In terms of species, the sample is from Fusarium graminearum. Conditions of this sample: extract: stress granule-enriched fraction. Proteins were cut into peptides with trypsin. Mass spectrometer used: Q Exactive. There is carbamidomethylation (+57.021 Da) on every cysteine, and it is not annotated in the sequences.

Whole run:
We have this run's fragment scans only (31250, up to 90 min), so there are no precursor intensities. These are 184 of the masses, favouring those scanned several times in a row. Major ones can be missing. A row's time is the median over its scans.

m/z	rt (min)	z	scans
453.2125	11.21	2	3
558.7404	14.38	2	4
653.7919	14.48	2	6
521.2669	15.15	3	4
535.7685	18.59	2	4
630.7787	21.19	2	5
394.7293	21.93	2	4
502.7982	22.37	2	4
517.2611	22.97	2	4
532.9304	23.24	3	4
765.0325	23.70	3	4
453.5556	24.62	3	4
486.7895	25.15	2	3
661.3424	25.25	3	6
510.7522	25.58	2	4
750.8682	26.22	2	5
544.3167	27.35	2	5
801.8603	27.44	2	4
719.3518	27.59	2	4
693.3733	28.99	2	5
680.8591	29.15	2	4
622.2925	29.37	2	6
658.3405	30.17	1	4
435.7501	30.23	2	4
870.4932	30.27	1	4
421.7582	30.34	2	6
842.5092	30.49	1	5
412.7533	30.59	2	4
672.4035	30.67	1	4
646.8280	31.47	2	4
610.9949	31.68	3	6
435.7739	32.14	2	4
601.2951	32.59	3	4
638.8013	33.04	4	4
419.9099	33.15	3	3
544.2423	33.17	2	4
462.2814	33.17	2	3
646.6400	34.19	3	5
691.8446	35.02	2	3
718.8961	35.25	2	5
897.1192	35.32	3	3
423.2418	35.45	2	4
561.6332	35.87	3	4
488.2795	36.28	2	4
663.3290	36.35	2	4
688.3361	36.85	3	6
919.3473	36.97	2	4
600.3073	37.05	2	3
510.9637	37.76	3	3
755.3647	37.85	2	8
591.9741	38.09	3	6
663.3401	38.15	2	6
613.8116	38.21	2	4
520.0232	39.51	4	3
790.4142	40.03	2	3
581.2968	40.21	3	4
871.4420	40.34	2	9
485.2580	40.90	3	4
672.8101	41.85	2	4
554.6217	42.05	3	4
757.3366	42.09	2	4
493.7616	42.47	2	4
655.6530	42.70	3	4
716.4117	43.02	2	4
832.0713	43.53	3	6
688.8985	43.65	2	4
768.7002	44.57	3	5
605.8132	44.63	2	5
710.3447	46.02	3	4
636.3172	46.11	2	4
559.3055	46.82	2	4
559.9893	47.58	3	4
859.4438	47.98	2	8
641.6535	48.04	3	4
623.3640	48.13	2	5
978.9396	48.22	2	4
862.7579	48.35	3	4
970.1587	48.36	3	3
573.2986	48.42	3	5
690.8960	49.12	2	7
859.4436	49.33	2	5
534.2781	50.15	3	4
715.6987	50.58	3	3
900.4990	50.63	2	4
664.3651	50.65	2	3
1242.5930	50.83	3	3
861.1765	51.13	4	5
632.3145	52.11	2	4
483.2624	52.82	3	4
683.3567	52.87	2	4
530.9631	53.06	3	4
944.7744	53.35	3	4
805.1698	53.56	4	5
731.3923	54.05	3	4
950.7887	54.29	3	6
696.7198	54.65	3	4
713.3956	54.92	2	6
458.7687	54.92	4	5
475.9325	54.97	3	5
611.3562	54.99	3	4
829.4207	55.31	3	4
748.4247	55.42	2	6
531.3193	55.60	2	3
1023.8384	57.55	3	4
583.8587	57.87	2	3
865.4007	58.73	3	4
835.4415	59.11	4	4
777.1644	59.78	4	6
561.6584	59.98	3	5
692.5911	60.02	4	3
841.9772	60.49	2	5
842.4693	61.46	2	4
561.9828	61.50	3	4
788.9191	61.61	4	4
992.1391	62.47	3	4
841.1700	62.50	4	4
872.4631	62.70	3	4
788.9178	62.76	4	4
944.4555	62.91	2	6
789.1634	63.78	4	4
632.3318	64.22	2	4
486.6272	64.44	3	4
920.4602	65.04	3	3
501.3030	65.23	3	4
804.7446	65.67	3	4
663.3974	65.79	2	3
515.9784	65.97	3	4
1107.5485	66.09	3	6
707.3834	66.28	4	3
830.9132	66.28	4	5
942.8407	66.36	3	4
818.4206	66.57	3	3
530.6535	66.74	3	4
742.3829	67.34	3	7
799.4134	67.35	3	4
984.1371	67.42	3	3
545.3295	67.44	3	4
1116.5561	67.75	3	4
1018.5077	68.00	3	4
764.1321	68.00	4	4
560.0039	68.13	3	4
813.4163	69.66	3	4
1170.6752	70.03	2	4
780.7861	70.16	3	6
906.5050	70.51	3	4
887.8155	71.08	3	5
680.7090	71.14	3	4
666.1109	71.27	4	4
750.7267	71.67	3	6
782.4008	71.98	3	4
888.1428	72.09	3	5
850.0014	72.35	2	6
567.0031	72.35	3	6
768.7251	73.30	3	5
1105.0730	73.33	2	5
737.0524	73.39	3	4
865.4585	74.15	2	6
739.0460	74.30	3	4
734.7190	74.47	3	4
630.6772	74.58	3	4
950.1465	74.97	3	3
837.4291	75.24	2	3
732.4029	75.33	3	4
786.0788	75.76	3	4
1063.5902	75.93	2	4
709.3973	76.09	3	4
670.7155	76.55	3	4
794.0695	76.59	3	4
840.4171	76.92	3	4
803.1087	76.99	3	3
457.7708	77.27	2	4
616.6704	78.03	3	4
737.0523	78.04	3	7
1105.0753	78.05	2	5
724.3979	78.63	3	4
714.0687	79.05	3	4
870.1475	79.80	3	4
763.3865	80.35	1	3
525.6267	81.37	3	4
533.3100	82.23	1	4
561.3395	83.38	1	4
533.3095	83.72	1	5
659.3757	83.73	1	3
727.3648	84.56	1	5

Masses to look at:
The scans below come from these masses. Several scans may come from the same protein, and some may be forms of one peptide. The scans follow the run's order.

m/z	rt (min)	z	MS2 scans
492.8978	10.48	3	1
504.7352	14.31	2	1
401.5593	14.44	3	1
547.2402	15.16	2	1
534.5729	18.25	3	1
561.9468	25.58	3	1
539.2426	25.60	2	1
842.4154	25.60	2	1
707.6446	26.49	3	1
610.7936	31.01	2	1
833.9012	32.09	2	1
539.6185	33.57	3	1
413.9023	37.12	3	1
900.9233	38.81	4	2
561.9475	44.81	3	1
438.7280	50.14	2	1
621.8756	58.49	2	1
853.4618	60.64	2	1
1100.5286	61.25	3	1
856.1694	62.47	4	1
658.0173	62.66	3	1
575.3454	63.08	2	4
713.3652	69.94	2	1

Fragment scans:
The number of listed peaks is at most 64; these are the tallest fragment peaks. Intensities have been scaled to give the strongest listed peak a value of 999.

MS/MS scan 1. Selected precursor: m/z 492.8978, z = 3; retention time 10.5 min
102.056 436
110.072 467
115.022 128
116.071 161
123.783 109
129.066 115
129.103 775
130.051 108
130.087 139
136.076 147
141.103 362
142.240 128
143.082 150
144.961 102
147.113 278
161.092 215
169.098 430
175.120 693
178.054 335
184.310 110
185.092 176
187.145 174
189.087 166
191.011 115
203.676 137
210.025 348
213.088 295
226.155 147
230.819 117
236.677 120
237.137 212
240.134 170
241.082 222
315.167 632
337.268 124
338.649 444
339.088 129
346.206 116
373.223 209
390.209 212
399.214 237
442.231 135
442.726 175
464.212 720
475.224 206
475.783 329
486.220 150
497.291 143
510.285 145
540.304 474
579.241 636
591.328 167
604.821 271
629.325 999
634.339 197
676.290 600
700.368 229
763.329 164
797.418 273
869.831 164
Marked peaks: -
Best candidate: no reliable match

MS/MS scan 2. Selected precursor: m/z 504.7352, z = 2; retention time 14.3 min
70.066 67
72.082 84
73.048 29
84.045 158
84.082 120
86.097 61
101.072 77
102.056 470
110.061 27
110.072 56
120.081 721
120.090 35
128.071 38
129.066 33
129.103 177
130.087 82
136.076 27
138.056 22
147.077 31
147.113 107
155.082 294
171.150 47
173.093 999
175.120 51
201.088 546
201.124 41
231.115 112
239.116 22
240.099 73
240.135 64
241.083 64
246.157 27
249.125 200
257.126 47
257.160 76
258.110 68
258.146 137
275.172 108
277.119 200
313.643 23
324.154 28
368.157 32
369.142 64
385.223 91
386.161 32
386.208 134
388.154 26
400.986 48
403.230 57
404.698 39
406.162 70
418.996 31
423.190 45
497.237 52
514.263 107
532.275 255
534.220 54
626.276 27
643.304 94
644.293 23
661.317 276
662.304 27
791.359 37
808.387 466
Marked peaks:
147.113  y1 +K
275.172  y2 +Q
403.230  y3 +Q
532.275  y4 +E
661.317  y5 +E
808.387  y6 +F
404.698  y6 2+
201.088  b2 +AE
129.103  y1-H2O
130.087  y1-NH3
257.160  y2-H2O
258.146  y2-NH3
385.223  y3-H2O
386.208  y3-NH3
514.263  y4-H2O
643.304  y5-H2O
644.293  y5-NH3
791.359  y6-NH3
173.093  a2
240.099  internal-EQ-H2O
249.125  internal-EF-CO
257.126  internal-QQ
258.110  internal-EQ
277.119  internal-EF
388.154  internal-EFE-H2O
406.162  internal-EFE
534.220  internal-FEEQ
84.045  E-H2O immonium
84.082  K-NH3 immonium
101.072  Q immonium
102.056  E immonium
120.081  F immonium
Best candidate: AEFEEQQK (prob. 99%)
From: ER membrane protein complex subunit 7 beta-sandwich domain-containing protein (FUG_LOCUS580694, A0A2H3GCT7, Gibberella zeae)

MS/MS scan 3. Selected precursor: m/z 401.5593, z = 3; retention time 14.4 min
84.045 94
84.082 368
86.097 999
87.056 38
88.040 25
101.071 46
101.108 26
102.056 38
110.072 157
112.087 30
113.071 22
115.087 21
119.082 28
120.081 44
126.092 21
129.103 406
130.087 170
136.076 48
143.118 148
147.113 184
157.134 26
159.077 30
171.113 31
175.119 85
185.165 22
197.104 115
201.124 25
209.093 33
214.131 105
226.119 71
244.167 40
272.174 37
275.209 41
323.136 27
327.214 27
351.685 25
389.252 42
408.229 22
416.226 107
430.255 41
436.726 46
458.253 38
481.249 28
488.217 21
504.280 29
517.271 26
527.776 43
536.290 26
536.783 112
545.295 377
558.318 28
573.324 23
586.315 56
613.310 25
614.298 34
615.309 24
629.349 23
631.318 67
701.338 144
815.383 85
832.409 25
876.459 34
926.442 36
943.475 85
Marked peaks:
147.113  y1 +K
275.209  y2 +K
389.252  y3 +N
504.280  y4 +D
876.459  y7 +PFQ
545.295  y9 2+ +GR
171.113  b2 +IG
327.214  b3 +R
129.103  y1-H2O
130.087  y1-NH3
615.309  y5-NH3
536.290  y9-H2O 2+
536.783  y9-NH3 2+
143.118  a2
214.131  internal-GR
458.253  internal-GRPF
488.217  internal-PFQD
84.045  Q-NH3 immonium
84.082  K-NH3 immonium
86.097  L/I immonium
87.056  N immonium
88.040  D immonium
101.071  Q immonium
101.108  K immonium
112.087  R-NH3 immonium
120.081  F immonium
Best candidate: IGRPFQDNKK (prob. 99%)
From: Methyltransferase (FUG_LOCUS397548, A0A679NW68, Gibberella zeae)

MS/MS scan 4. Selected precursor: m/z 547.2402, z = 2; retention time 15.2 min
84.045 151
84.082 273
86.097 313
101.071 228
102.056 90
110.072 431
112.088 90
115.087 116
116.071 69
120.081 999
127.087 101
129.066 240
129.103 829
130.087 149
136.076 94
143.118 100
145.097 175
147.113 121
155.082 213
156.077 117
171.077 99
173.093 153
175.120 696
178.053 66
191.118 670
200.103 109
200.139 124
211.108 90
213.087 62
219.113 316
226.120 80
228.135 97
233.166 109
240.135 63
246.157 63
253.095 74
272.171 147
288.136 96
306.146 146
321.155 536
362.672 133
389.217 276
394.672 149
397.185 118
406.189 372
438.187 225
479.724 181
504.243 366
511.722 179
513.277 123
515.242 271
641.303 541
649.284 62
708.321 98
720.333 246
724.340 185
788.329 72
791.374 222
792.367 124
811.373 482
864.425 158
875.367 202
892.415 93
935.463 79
Marked peaks:
175.120  y1 +R
389.217  y3 +VD
504.243  y4 +D
641.303  y5 +H
321.155  y5 2+
394.672  y6 2+ +M[Oxidation]
875.367  y7 +S
438.187  y7 2+
511.722  y8 2+ +F
219.113  b2 +AF
306.146  b3 +S
724.340  y6-CH4SO
362.672  y6-CH4SO 2+
811.373  y7-CH4SO
406.189  y7-CH4SO 2+
479.724  y8-CH4SO 2+
288.136  b3-H2O
191.118  a2
515.242  precursor-CH4SO 2+
253.095  internal-HD
110.072  H immonium
112.088  R-NH3 immonium
120.081  F immonium
Best candidate: AFSM[Oxidation]HDVDR (prob. 99%)
From: Arginase (FUG_LOCUS562260, A0A2H3H1L9, Gibberella zeae)

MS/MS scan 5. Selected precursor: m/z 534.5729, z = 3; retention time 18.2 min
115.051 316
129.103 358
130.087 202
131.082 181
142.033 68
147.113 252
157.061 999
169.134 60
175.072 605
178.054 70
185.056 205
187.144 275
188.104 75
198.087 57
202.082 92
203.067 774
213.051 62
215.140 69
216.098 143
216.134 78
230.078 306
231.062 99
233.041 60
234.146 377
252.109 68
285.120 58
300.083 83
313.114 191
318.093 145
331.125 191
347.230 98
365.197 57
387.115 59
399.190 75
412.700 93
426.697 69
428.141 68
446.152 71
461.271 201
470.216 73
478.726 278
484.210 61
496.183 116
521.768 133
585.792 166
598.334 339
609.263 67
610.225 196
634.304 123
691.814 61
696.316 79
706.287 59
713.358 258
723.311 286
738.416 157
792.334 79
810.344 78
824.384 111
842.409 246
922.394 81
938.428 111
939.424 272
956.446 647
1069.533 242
Marked peaks:
147.113  y1 +K
234.146  y2 +S
347.230  y3 +L
461.271  y4 +N
598.334  y5 +H
713.358  y6 +D
842.409  y7 +E
956.446  y8 +N
478.726  y8 2+
1069.533  y9 +L
585.792  y10 2+ +T
203.067  b2 +SD
318.093  b3 +D
129.103  y1-H2O
130.087  y1-NH3
216.134  y2-H2O
824.384  y7-H2O
412.700  y7-H2O 2+
938.428  y8-H2O
939.424  y8-NH3
470.216  y8-NH3 2+
634.304  y11-NH3 2+
691.814  y12-NH3 2+
185.056  b2-H2O
300.083  b3-H2O
175.072  a2
187.144  internal-TL-CO
188.104  internal-NT-CO
198.087  internal-NT-H2O
202.082  internal-DN-CO
215.140  internal-TL
216.098  internal-NT
230.078  internal-DN
231.062  internal-DD
252.109  internal-HN
313.114  internal-DNT-H2O
331.125  internal-DNT
365.197  internal-HNL
446.152  internal-DDNT
496.183  internal-NEDH
Best candidate: SDDNTLNEDHNLSK (prob. 99%)
From: Methyltransferase (FUG_LOCUS397548, A0A679NW68, Gibberella zeae)

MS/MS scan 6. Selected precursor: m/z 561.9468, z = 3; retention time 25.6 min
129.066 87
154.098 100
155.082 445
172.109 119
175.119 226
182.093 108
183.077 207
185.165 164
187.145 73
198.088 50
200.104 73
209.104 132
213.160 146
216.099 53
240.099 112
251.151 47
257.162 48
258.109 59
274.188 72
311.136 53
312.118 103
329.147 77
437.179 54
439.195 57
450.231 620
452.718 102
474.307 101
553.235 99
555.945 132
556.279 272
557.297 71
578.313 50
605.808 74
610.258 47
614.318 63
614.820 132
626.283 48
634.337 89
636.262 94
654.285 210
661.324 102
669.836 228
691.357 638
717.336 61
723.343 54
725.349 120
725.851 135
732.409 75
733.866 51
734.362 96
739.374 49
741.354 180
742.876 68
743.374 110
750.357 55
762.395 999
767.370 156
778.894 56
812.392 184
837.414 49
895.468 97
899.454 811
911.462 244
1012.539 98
Marked peaks:
175.119  y1 +R
274.188  y2 +V
474.307  y4 +SL
634.337  y5 +C
691.357  y6 +G
762.395  y7 +A
899.454  y8 +H
450.231  y8 2+
1012.539  y9 +I
557.297  y10 2+ +T
614.318  y11 2+ +N
742.876  y13 2+ +EQ
200.104  b2 +QA
329.147  b3 +E
257.162  y2-NH3
605.808  y11-NH3 2+
669.836  y12-NH3 2+
733.866  y13-H2O 2+
734.362  y13-NH3 2+
182.093  b2-H2O
183.077  b2-NH3
311.136  b3-H2O
312.118  b3-NH3
439.195  b4-H2O
553.235  b5-H2O
654.285  b6-H2O
767.370  b7-H2O
452.718  b8-H2O 2+
172.109  a2
555.945  precursor-H2O 3+
129.066  internal-AG
185.165  internal-LV-CO
198.088  internal-NT-H2O
209.104  internal-HA
213.160  internal-LV
216.099  internal-NT
240.099  internal-EQ-H2O
251.151  internal-IH
258.109  internal-EQ
743.374  y13 2+ isotope
Best candidate: QAEQNTIHAGCSLVR (prob. 99%)
From: Arginase (FUG_LOCUS562260, A0A2H3H1L9, Gibberella zeae)

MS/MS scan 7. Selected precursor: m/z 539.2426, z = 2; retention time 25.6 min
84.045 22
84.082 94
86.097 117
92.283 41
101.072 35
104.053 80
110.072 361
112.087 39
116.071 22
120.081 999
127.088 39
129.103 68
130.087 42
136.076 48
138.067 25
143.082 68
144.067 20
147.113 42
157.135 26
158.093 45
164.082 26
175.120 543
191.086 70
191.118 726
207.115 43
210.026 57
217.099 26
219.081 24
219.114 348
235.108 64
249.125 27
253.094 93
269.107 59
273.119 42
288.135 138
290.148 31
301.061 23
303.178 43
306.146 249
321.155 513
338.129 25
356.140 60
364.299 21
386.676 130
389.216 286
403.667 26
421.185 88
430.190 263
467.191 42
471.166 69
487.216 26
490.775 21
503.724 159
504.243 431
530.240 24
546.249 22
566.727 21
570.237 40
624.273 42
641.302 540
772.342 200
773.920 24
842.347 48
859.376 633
Compared with scan 4, this peptide measures about 16.00 Da lighter. Recurring here: scan 4's b2, b3, y1, y3, y4, y5 and y5 2+. Shifted by that mass, divided by the ion's charge: scan 4's y6 2+ to 386.676, y7 to 859.376, y7 2+ to 430.190, y8 2+ to 503.724.
Marked peaks:
175.120  y1 +R
290.148  y2 +D
389.216  y3 +V
504.243  y4 +D
641.302  y5 +H
321.155  y5 2+
772.342  y6 +M
386.676  y6 2+
859.376  y7 +S
430.190  y7 2+
503.724  y8 2+ +F
219.114  b2 +AF
306.146  b3 +S
158.093  y1-NH3
273.119  y2-NH3
487.216  y4-NH3
624.273  y5-NH3
842.347  y7-NH3
421.185  y7-H2O 2+
288.135  b3-H2O
191.118  a2
530.240  precursor-H2O 2+
191.086  internal-SM-CO
207.115  internal-FS-CO
217.099  internal-FS-H2O
219.081  internal-SM
235.108  internal-FS
253.094  internal-HD
269.107  internal-MH
338.129  internal-SMH-H2O
356.140  internal-SMH
467.191  internal-HDVD
471.166  internal-SMHD
104.053  M immonium
110.072  H immonium
112.087  R-NH3 immonium
120.081  F immonium
Best candidate: AFSMHDVDR (prob. 99%)
From: Arginase (FUG_LOCUS562260, A0A2H3H1L9, Gibberella zeae)

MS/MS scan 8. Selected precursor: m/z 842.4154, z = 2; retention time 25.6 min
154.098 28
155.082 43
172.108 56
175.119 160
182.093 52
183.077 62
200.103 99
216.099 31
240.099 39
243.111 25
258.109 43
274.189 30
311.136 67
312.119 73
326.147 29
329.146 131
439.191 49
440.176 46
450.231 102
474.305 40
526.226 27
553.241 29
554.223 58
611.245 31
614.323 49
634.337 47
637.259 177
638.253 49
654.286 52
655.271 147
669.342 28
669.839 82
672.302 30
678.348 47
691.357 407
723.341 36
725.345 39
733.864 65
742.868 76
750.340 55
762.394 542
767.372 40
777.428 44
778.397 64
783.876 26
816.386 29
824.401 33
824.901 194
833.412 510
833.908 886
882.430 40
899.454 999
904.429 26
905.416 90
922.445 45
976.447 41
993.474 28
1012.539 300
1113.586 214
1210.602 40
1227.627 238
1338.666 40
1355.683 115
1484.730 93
Same neutral mass as scan 6, at another charge and at about the same time. Shared peaks include that scan's y5, y6, y7, y8, y8 2+, y9, y11 2+ and y13 2+.
Marked peaks:
175.119  y1 +R
274.189  y2 +V
474.305  y4 +SL
634.337  y5 +C
691.357  y6 +G
762.394  y7 +A
899.454  y8 +H
450.231  y8 2+
1012.539  y9 +I
1113.586  y10 +T
1227.627  y11 +N
614.323  y11 2+
1355.683  y12 +Q
678.348  y12 2+
1484.730  y13 +E
742.868  y13 2+
200.103  b2 +QA
329.146  b3 +E
672.302  b6 +QNT
922.445  b8 +IH
993.474  b9 +A
882.430  y8-NH3
1210.602  y11-NH3
1338.666  y12-NH3
669.342  y12-H2O 2+
669.839  y12-NH3 2+
733.864  y13-H2O 2+
182.093  b2-H2O
183.077  b2-NH3
311.136  b3-H2O
312.119  b3-NH3
439.191  b4-H2O
440.176  b4-NH3
553.241  b5-H2O
554.223  b5-NH3
654.286  b6-H2O
655.271  b6-NH3
767.372  b7-H2O
904.429  b8-H2O
905.416  b8-NH3
976.447  b9-NH3
172.108  a2
833.412  precursor-H2O 2+
833.908  precursor-NH3 2+
216.099  internal-NT
240.099  internal-EQ-H2O
243.111  internal-QN
258.109  internal-EQ
Best candidate: QAEQNTIHAGCSLVR (prob. 99%)
From: Arginase (FUG_LOCUS562260, A0A2H3H1L9, Gibberella zeae)

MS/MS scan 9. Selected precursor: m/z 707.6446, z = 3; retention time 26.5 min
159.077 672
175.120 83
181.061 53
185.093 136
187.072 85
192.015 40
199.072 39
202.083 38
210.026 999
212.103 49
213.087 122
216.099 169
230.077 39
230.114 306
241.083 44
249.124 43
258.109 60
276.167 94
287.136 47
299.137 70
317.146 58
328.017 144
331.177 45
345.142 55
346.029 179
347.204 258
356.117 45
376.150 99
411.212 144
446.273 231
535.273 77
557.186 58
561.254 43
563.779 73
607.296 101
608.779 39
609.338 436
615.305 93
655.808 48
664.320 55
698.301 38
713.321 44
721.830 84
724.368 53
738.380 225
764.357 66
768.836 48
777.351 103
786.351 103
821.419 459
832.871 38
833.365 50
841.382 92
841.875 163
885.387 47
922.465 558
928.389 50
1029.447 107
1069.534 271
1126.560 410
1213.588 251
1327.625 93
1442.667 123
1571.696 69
Marked peaks: -
Best candidate: no peptide assigned

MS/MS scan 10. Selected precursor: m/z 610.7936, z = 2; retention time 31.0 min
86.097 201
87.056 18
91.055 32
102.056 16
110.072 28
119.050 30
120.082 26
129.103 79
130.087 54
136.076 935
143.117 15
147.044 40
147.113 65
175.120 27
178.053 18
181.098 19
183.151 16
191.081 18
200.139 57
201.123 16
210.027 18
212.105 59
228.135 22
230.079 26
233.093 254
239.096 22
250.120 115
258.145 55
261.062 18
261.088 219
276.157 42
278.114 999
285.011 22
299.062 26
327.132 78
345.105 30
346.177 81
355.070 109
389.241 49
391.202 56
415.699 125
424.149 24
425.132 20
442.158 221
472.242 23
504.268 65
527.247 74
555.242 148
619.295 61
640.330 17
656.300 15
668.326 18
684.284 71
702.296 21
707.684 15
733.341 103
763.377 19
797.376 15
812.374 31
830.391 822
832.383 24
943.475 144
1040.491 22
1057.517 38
Marked peaks:
147.113  y1 +K
276.157  y2 +E
389.241  y3 +I
504.268  y4 +D
619.295  y5 +D
733.341  y6 +N
830.391  y7 +P
415.699  y7 2+
943.475  y8 +L
472.242  y8 2+
1057.517  y9 +N
278.114  b2 +YN
391.202  b3 +L
129.103  y1-H2O
130.087  y1-NH3
258.145  y2-H2O
812.374  y7-H2O
1040.491  y9-NH3
261.088  b2-NH3
250.120  a2
200.139  internal-NL-CO
212.105  internal-PN
228.135  internal-NL
230.079  internal-ND
327.132  internal-PND
345.105  internal-NDD
442.158  internal-PNDD
555.242  internal-PNDDI
684.284  internal-PNDDIE
86.097  L/I immonium
87.056  N immonium
102.056  E immonium
136.076  Y immonium
Best candidate: YNLPNDDIEK (prob. 99%)
From: Methyltransferase (FUG_LOCUS397548, A0A679NW68, Gibberella zeae)

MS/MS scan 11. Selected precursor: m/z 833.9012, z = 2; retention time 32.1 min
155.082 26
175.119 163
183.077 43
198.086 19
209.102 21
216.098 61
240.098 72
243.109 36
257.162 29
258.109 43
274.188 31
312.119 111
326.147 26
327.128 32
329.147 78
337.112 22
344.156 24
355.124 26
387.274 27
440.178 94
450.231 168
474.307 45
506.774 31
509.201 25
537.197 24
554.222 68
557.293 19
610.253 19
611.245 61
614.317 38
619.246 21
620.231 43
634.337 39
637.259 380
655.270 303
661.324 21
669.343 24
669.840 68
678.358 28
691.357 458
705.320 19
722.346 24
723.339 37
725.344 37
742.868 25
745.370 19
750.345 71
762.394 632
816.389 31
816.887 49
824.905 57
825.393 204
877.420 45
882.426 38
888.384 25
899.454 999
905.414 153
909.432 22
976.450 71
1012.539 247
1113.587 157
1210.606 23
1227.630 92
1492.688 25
Compared with scan 8, the neutral mass is about 17.03 Da lighter. Shared peaks include scan 8's y7, y8, y8 2+, y9, y10, y11, y11 2+ and y13 2+. Shifted by that mass: scan 8's b2 to 183.077, b3 to 312.119, b6 to 655.270, b8 to 905.414, b9 to 976.450.
Marked peaks:
175.119  y1 +R
274.188  y2 +V
387.274  y3 +L
474.307  y4 +S
634.337  y5 +C
691.357  y6 +G
762.394  y7 +A
899.454  y8 +H
450.231  y8 2+
1012.539  y9 +I
506.774  y9 2+
1113.587  y10 +T
557.293  y10 2+
1227.630  y11 +N
614.317  y11 2+
742.868  y13 2+ +EQ
183.077  b2 +[Gln->pyro-Glu]-QA
312.119  b3 +E
440.178  b4 +Q
554.222  b5 +N
655.270  b6 +T
905.414  b8 +IH
976.450  b9 +A
1492.688  b14
257.162  y2-NH3
745.370  y7-NH3
882.426  y8-NH3
1210.606  y11-NH3
669.343  y12-H2O 2+
669.840  y12-NH3 2+
537.197  b5-NH3
637.259  b6-H2O
750.345  b7-H2O
888.384  b8-NH3
155.082  a2
877.420  a8
824.905  precursor-H2O 2+
825.393  precursor-NH3 2+
198.086  internal-NT-H2O
216.098  internal-NT
240.098  internal-EQ-H2O
243.109  internal-QN
258.109  internal-EQ
326.147  internal-QNT-H2O
329.147  internal-AEQ
344.156  internal-QNT
Best candidate: [Gln->pyro-Glu]-QAEQNTIHAGCSLVR (prob. 99%)
From: Arginase (FUG_LOCUS562260, A0A2H3H1L9, Gibberella zeae)

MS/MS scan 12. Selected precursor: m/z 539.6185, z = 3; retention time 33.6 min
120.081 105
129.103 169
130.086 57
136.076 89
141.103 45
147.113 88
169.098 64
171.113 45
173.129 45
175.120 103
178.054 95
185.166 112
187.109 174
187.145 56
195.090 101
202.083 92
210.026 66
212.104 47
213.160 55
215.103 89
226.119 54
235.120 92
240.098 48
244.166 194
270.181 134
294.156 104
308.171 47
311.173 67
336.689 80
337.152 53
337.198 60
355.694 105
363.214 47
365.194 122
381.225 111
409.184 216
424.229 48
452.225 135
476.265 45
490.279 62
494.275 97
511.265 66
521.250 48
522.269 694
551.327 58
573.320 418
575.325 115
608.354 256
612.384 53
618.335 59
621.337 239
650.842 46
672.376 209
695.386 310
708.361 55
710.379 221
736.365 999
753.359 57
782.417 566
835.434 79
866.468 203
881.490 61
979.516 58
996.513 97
Marked peaks:
147.113  y1 +K
244.166  y2 +P
381.225  y3 +H
551.327  y5 +GI
608.354  y6 +G
695.386  y7 +S
782.417  y8 +S
881.490  y9 +V
996.513  y10 +D
195.090  b2 +HG
294.156  b3 +V
409.184  b4 +D
522.269  b5 +L
621.337  b6 +V
311.173  b6 2+
736.365  b7 +D
835.434  b8 +V
129.103  y1-H2O
130.086  y1-NH3
363.214  y3-H2O
494.275  a5
169.098  internal-VS-H2O
171.113  internal-GI
185.166  internal-LV-CO
187.109  internal-VS
202.083  internal-SGG
213.160  internal-LV
215.103  internal-VD
235.120  internal-HP
308.171  internal-GIH
365.194  internal-GGIH
Best candidate: HGVDLVDVSSGGIHPK (prob. 99%)
From: NADH:flavin oxidoreductase FG08077 (FG08077, I1RV17, Gibberella zeae)

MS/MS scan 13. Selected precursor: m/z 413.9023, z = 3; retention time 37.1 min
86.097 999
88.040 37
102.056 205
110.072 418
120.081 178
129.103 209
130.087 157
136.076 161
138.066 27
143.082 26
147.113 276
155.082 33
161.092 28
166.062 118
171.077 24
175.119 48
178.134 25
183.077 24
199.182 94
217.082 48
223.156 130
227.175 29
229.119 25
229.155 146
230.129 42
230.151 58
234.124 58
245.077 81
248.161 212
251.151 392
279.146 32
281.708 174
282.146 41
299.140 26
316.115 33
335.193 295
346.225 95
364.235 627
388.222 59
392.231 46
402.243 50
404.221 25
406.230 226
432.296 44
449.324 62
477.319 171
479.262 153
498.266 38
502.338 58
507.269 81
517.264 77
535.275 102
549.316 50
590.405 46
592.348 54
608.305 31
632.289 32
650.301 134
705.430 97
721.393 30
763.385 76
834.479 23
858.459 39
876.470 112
Marked peaks:
147.113  y1 +K
248.161  y2 +T
335.193  y3 +S
406.230  y4 +A
535.275  y5 +E
650.301  y6 +D
763.385  y7 +L
876.470  y8 +L
507.269  y9 2+ +H
227.175  b2 +LI
364.235  b3 +H
477.319  b4 +L
590.405  b5 +L
705.430  b6 +D
834.479  b7 +E
129.103  y1-H2O
130.087  y1-NH3
230.151  y2-H2O
388.222  y4-H2O
517.264  y5-H2O
632.289  y6-H2O
858.459  y8-H2O
498.266  y9-H2O 2+
346.225  b3-H2O
199.182  a2
449.324  a4
217.082  internal-DE-CO
223.156  internal-IH-CO
229.119  internal-LD
245.077  internal-DE
251.151  internal-IH
316.115  internal-DEA
479.262  internal-HLLD
86.097  L/I immonium
88.040  D immonium
102.056  E immonium
110.072  H immonium
Best candidate: LIHLLDEASTK (prob. 99%)
From: Methyltransferase (FUG_LOCUS397548, A0A679NW68, Gibberella zeae)

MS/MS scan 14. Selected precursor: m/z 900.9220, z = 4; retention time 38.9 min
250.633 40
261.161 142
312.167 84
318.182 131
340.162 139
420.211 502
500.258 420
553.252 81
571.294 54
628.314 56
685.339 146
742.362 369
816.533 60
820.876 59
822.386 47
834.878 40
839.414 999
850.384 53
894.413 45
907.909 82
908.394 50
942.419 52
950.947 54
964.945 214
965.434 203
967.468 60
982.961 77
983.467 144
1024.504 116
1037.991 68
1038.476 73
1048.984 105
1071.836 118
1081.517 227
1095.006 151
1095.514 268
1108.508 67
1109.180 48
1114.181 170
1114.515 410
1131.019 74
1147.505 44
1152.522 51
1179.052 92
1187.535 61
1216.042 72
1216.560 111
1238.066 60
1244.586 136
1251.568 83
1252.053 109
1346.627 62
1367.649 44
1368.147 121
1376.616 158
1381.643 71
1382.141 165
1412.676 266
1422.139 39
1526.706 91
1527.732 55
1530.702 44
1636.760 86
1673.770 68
Marked peaks: -
Best candidate: no confident match

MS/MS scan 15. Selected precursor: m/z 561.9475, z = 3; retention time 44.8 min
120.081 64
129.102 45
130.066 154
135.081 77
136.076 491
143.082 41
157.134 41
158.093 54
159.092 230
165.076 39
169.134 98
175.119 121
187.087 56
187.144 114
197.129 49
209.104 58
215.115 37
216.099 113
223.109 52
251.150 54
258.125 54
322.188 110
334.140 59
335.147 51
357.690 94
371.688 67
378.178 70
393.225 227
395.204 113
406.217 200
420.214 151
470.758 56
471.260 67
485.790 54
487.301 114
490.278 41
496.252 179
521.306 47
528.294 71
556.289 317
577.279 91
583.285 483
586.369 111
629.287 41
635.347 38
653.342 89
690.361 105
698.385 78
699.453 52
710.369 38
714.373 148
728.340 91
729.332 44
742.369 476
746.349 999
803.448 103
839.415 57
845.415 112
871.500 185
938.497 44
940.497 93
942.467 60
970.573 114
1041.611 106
Marked peaks:
175.119  y1 +R
395.204  y3 +YG
496.252  y4 +T
583.285  y5 +S
746.349  y6 +Y
845.415  y7 +V
942.467  y8 +P
322.188  b3 +AIH
393.225  b4 +A
556.289  b5 +Y
742.369  b6 +W
371.688  b6 2+
839.415  b7 +P
420.214  b7 2+
938.497  b8 +V
158.093  y1-NH3
215.115  y2-NH3
378.178  y3-NH3
728.340  y6-H2O
157.134  a2
528.294  a5
714.373  a6
169.134  internal-PV-CO
197.129  internal-PV
209.104  internal-HA
251.150  internal-IH
136.076  Y immonium
159.092  W immonium
Best candidate: AIHAYWPVYSTYGR (prob. 99%)
From: Methyltransferase (FUG_LOCUS397548, A0A679NW68, Gibberella zeae)

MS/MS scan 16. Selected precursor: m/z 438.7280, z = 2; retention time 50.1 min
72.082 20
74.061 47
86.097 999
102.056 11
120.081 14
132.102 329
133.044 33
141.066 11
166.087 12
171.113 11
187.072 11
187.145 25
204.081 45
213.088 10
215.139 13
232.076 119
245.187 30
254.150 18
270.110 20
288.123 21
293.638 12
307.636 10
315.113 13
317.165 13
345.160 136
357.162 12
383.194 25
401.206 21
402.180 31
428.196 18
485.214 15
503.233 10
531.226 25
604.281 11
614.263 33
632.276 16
Marked peaks:
132.102  y1 +L
245.187  y2 +L
232.076  b2 +CA
345.160  b3 +L
402.180  b4 +G
531.226  b5 +E
632.276  b6 +T
614.263  b6-H2O
133.044  a1
204.081  a2
317.165  a3
503.233  a5
604.281  a6
171.113  internal-LG
187.072  internal-GE
187.145  internal-TL-CO
215.139  internal-TL
270.110  internal-GET-H2O
288.123  internal-GET
401.206  internal-LGET
74.061  T immonium
86.097  L/I immonium
102.056  E immonium
Best candidate: CALGETLL (prob. 99%)
From: Arginase (FUG_LOCUS562260, A0A2H3H1L9, Gibberella zeae)

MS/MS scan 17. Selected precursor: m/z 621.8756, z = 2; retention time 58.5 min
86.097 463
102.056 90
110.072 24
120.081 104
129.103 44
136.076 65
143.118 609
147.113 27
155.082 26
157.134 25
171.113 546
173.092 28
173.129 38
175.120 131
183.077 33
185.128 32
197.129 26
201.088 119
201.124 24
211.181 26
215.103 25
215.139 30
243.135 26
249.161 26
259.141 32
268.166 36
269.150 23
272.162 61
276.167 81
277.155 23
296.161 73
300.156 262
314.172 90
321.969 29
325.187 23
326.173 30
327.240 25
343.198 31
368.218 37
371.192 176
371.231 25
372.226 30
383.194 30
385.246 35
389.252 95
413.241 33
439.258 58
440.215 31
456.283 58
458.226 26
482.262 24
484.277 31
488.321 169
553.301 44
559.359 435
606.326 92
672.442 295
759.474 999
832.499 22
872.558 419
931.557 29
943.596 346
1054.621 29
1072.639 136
Marked peaks:
175.120  y1 +R
276.167  y2 +T
389.252  y3 +L
488.321  y4 +V
559.359  y5 +A
672.442  y6 +I
759.474  y7 +S
872.558  y8 +L
943.596  y9 +A
1072.639  y10 +E
171.113  b2 +GL
300.156  b3 +E
371.192  b4 +A
484.277  b5 +L
259.141  y2-NH3
372.226  y3-NH3
1054.621  y10-H2O
553.301  b6-H2O
143.118  a2
272.162  a3
343.198  a4
456.283  a5
157.134  internal-AL-CO
173.092  internal-EA-CO
173.129  internal-LS-CO
183.077  internal-EA-H2O
185.128  internal-AL
197.129  internal-LT-H2O
201.088  internal-EA
201.124  internal-LS
215.139  internal-LT
243.135  internal-LE
296.161  internal-LEA-H2O
314.172  internal-LEA
371.231  internal-SIAV
385.246  internal-ALSI
86.097  L/I immonium
102.056  E immonium
Best candidate: GLEALSIAVLTR (prob. 99%)
From: Methyltransferase (FUG_LOCUS397548, A0A679NW68, Gibberella zeae)

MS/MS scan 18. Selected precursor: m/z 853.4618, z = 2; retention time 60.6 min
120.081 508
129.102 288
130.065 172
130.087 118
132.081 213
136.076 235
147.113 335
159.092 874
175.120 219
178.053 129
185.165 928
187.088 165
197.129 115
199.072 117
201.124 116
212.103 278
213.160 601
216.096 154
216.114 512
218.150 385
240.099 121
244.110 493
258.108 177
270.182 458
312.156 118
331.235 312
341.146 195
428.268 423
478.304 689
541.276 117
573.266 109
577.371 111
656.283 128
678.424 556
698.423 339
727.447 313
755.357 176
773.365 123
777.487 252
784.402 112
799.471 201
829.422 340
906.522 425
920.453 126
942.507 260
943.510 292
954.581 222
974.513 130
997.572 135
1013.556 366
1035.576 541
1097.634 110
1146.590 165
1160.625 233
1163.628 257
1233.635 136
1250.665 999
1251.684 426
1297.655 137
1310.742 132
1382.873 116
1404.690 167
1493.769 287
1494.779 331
Marked peaks:
147.113  y1 +K
218.150  y2 +A
331.235  y3 +L
478.304  y4 +F
577.371  y5 +V
678.424  y6 +T
777.487  y7 +V
906.522  y8 +E
1035.576  y9 +E
1163.628  y10 +Q
1250.665  y11 +S
1493.769  y13 +GW
213.160  b2 +VL
270.182  b3 +G
129.102  y1-H2O
130.087  y1-NH3
201.124  y2-NH3
1233.635  y11-NH3
185.165  a2
216.096  internal-SQ
216.114  internal-GW-CO
240.099  internal-QE-H2O
244.110  internal-GW
258.108  internal-QE
120.081  F immonium
159.092  W immonium
1494.779  y13 isotope
Best candidate: VLGWSQEEVTVFLAK (prob. 99%)
From: Methyltransferase (FUG_LOCUS397548, A0A679NW68, Gibberella zeae)

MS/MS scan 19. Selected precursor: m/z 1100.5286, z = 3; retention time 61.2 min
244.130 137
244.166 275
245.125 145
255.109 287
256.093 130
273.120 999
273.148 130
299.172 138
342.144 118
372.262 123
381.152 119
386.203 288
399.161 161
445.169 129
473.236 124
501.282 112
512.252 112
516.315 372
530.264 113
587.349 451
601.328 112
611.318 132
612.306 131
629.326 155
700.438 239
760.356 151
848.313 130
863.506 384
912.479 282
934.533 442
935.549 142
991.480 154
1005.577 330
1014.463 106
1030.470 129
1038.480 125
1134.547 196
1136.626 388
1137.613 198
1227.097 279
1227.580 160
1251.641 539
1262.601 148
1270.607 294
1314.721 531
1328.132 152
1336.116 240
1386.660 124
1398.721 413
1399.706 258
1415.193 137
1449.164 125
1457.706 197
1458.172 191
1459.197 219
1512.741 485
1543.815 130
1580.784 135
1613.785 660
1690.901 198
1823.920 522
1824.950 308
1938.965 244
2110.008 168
Marked peaks:
244.166  y2 +PK
372.262  y3 +K
516.315  y5 +GS
587.349  y6 +A
700.438  y7 +L
863.506  y8 +Y
934.533  y9 +A
1005.577  y10 +A
1136.626  y11 +M
1251.641  y12 +D
1398.721  y13 +F
1512.741  y14 +N
1613.785  y15 +T
1823.920  y17 +PL
912.479  y17 2+
2110.008  y20 +GDN
1134.547  y22 2+ +AS
1227.097  y24 2+ +GQ
1270.607  y25 2+ +S
1336.116  y26 2+ +M
1457.706  y29 2+ +SGV
273.120  b3 +NSA
386.203  b4 +L
473.236  b5 +S
530.264  b6 +G
629.326  b7 +V
760.356  b8 +M
1449.164  y29-NH3 2+
255.109  b3-H2O
256.093  b3-NH3
512.252  b6-H2O
611.318  b7-H2O
612.306  b7-NH3
1014.463  b11-H2O
245.125  a3
601.328  a7
244.130  internal-SGV
Best candidate: NSALSGVMSGQASGDNPLTNFDMAAYLAGSKPK (prob. 99%)
From: ER membrane protein complex subunit 7 beta-sandwich domain-containing protein (FUG_LOCUS580694, A0A2H3GCT7, Gibberella zeae)
Likely also present: GQILVFTQPLIGNYGVPSAAR, charge 2, m/z 1101.11; its peaks: b3 299.172, y5 501.282, y13 1314.721, y15 1543.815, y16 1690.901

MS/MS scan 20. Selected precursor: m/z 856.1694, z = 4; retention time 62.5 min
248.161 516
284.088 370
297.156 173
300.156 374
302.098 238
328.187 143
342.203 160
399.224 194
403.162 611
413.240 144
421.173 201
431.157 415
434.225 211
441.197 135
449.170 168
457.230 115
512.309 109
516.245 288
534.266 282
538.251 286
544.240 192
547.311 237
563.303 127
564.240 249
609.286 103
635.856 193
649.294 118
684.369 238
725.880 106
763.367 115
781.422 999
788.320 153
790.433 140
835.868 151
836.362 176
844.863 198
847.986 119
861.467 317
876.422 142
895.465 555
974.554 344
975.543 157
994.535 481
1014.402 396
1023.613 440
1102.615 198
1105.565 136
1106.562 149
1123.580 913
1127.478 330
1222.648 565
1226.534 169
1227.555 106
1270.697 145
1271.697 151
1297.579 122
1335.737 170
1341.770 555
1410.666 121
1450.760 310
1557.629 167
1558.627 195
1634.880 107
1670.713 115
Marked peaks:
248.161  y2 +TK
434.225  y4 +AD
547.311  y5 +L
684.369  y6 +H
781.422  y7 +P
895.465  y8 +N
994.535  y9 +V
1123.580  y10 +E
1222.648  y11 +V
1335.737  y12 +L
1450.760  y13 +D
725.880  y13 2+
1634.880  y15 +AI
302.098  b3 +EGD
449.170  b4 +F
788.320  b14 2+
844.863  b15 2+ +L
1105.565  y10-H2O
284.088  b3-H2O
431.157  b4-H2O
544.240  b5-H2O
1557.629  b14-H2O
1558.627  b14-NH3
1670.713  b15-H2O
835.868  b15-H2O 2+
421.173  a4
300.156  internal-AID
328.187  internal-DLV
342.203  internal-IDL
399.224  internal-VAID
413.240  internal-AIDL
457.230  internal-DLVE
534.266  internal-PHLAD
836.362  b15-H2O 2+ isotope
1106.562  y10-H2O isotope
Best candidate: EGDFICESVHETGNLVAIDLVEVNPHLADTK (prob. 99%)
From: Arginase (FUG_LOCUS562260, A0A2H3H1L9, Gibberella zeae)

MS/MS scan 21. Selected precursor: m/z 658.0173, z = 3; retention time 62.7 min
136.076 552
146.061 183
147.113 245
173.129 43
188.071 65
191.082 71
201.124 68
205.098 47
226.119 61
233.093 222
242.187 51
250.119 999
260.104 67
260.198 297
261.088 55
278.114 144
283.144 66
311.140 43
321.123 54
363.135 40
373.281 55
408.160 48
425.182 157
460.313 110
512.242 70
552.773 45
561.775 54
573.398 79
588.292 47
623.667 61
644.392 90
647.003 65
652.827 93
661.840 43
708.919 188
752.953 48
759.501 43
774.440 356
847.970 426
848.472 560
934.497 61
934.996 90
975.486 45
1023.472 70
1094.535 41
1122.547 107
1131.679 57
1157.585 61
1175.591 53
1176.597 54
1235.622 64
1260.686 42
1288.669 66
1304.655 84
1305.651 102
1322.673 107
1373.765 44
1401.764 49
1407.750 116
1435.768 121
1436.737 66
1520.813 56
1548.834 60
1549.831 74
Marked peaks:
147.113  y1 +K
260.198  y2 +L
373.281  y3 +I
460.313  y4 +S
573.398  y5 +L
759.501  y7 +SV
1131.679  y10 +PQF
644.392  y11 2+ +R
708.919  y12 2+ +E
774.440  y13 2+ +M
847.970  y14 2+ +F
278.114  b2 +NY
425.182  b3 +F
242.187  y2-H2O
260.104  b2-H2O
261.088  b2-NH3
408.160  b3-NH3
250.119  a2
173.129  internal-LS-CO
201.124  internal-LS
226.119  internal-PQ
283.144  internal-YF-CO
311.140  internal-YF
136.076  Y immonium
848.472  y14 2+ isotope
Best candidate: NYFMERPQFSVLSILK (prob. 99%)
From: ER membrane protein complex subunit 7 beta-sandwich domain-containing protein (FUG_LOCUS580694, A0A2H3GCT7, Gibberella zeae)

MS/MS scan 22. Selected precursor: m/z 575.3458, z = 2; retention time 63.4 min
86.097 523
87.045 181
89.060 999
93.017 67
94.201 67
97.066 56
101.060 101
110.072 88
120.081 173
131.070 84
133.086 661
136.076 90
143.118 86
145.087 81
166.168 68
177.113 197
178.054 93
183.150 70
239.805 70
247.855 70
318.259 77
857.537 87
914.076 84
Marked peaks: -
Best candidate: none found

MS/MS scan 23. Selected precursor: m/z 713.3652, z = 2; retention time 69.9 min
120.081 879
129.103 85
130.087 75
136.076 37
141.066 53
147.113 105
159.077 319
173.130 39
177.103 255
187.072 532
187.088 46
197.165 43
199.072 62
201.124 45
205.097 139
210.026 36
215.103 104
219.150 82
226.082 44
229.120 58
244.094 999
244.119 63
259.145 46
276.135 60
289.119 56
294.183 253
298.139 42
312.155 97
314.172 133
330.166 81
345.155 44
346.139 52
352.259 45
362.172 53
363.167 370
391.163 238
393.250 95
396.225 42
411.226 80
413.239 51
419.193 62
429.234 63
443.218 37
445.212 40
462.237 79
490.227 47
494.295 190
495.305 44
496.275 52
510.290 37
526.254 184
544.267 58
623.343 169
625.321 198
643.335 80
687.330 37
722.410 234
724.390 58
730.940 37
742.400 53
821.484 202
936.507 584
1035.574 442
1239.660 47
Marked peaks:
147.113  y1 +K
294.183  y2 +F
393.250  y3 +V
494.295  y4 +T
623.343  y5 +E
722.410  y6 +V
821.484  y7 +V
936.507  y8 +D
1035.574  y9 +V
1239.660  y11 +GF
187.072  b2 +DA
244.094  b3 +G
391.163  b4 +F
490.227  b5 +V
129.103  y1-H2O
130.087  y1-NH3
226.082  b3-H2O
159.077  a2
363.167  a4
462.237  a5
173.130  internal-TV-CO
177.103  internal-GF-CO
201.124  internal-TV
205.097  internal-GF
215.103  internal-VD
229.120  internal-VE
276.135  internal-AGF
312.155  internal-VET-H2O
314.172  internal-VDV
330.166  internal-VET
362.172  internal-FVD
413.239  internal-VDVV
419.193  internal-GFVD
429.234  internal-VVET
443.218  internal-DVVE
120.081  F immonium
Best candidate: DAGFVDVVETVFK (prob. 99%)
From: Methyltransferase (FUG_LOCUS397548, A0A679NW68, Gibberella zeae)

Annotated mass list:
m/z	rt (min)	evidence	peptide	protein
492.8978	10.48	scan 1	no label	-
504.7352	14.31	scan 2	AEFEEQQK	ER membrane protein complex subunit 7 beta-sandwich domain-containing protein (A0A2H3GCT7)
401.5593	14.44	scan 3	IGRPFQDNKK	Methyltransferase (A0A679NW68)
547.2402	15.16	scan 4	AFSM[Oxidation]HDVDR	Arginase (A0A2H3H1L9)
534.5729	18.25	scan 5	SDDNTLNEDHNLSK	Methyltransferase (A0A679NW68)
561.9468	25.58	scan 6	QAEQNTIHAGCSLVR	Arginase (A0A2H3H1L9)
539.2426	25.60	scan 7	AFSMHDVDR	Arginase (A0A2H3H1L9)
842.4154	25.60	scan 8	QAEQNTIHAGCSLVR	Arginase (A0A2H3H1L9)
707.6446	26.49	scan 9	no label	-
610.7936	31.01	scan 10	YNLPNDDIEK	Methyltransferase (A0A679NW68)
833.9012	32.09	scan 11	[Gln->pyro-Glu]-QAEQNTIHAGCSLVR	Arginase (A0A2H3H1L9)
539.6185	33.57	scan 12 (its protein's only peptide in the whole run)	HGVDLVDVSSGGIHPK	FG08077 (rests on one peptide)
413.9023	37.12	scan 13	LIHLLDEASTK	Methyltransferase (A0A679NW68)
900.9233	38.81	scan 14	no label	-
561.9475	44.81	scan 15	AIHAYWPVYSTYGR	Methyltransferase (A0A679NW68)
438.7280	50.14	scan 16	CALGETLL	Arginase (A0A2H3H1L9)
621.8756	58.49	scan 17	GLEALSIAVLTR	Methyltransferase (A0A679NW68)
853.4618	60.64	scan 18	VLGWSQEEVTVFLAK	Methyltransferase (A0A679NW68)
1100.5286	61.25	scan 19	NSALSGVMSGQASGDNPLTNFDMAAYLAGSKPK	ER membrane protein complex subunit 7 beta-sandwich domain-containing protein (A0A2H3GCT7)
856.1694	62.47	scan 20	EGDFICESVHETGNLVAIDLVEVNPHLADTK	Arginase (A0A2H3H1L9)
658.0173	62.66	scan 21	NYFMERPQFSVLSILK	ER membrane protein complex subunit 7 beta-sandwich domain-containing protein (A0A2H3GCT7)
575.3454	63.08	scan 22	no label	-
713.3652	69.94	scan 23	DAGFVDVVETVFK	Methyltransferase (A0A679NW68)

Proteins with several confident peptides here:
- Scans 2, 19 and 21: 3 peptides of ER membrane protein complex subunit 7 beta-sandwich domain-containing protein (FUG_LOCUS580694, A0A2H3GCT7, Gibberella zeae). These scans cover residues 142-157 and 187-227 of its 248 residues.
- Scans 3, 5, 10, 13, 15, 17, 18 and 23: 8 peptides of Methyltransferase (FUG_LOCUS397548, A0A679NW68, Gibberella zeae). These scans cover residues 60-69, 198-232, 239-251, 279-305 and 314-327 of its 331 residues.
- Scans 4, 6, 7, 8, 11, 16 and 20: 4 peptides of Arginase (FUG_LOCUS562260, A0A2H3H1L9, Gibberella zeae). These scans cover residues 215-223 and 272-325 of its 325 residues.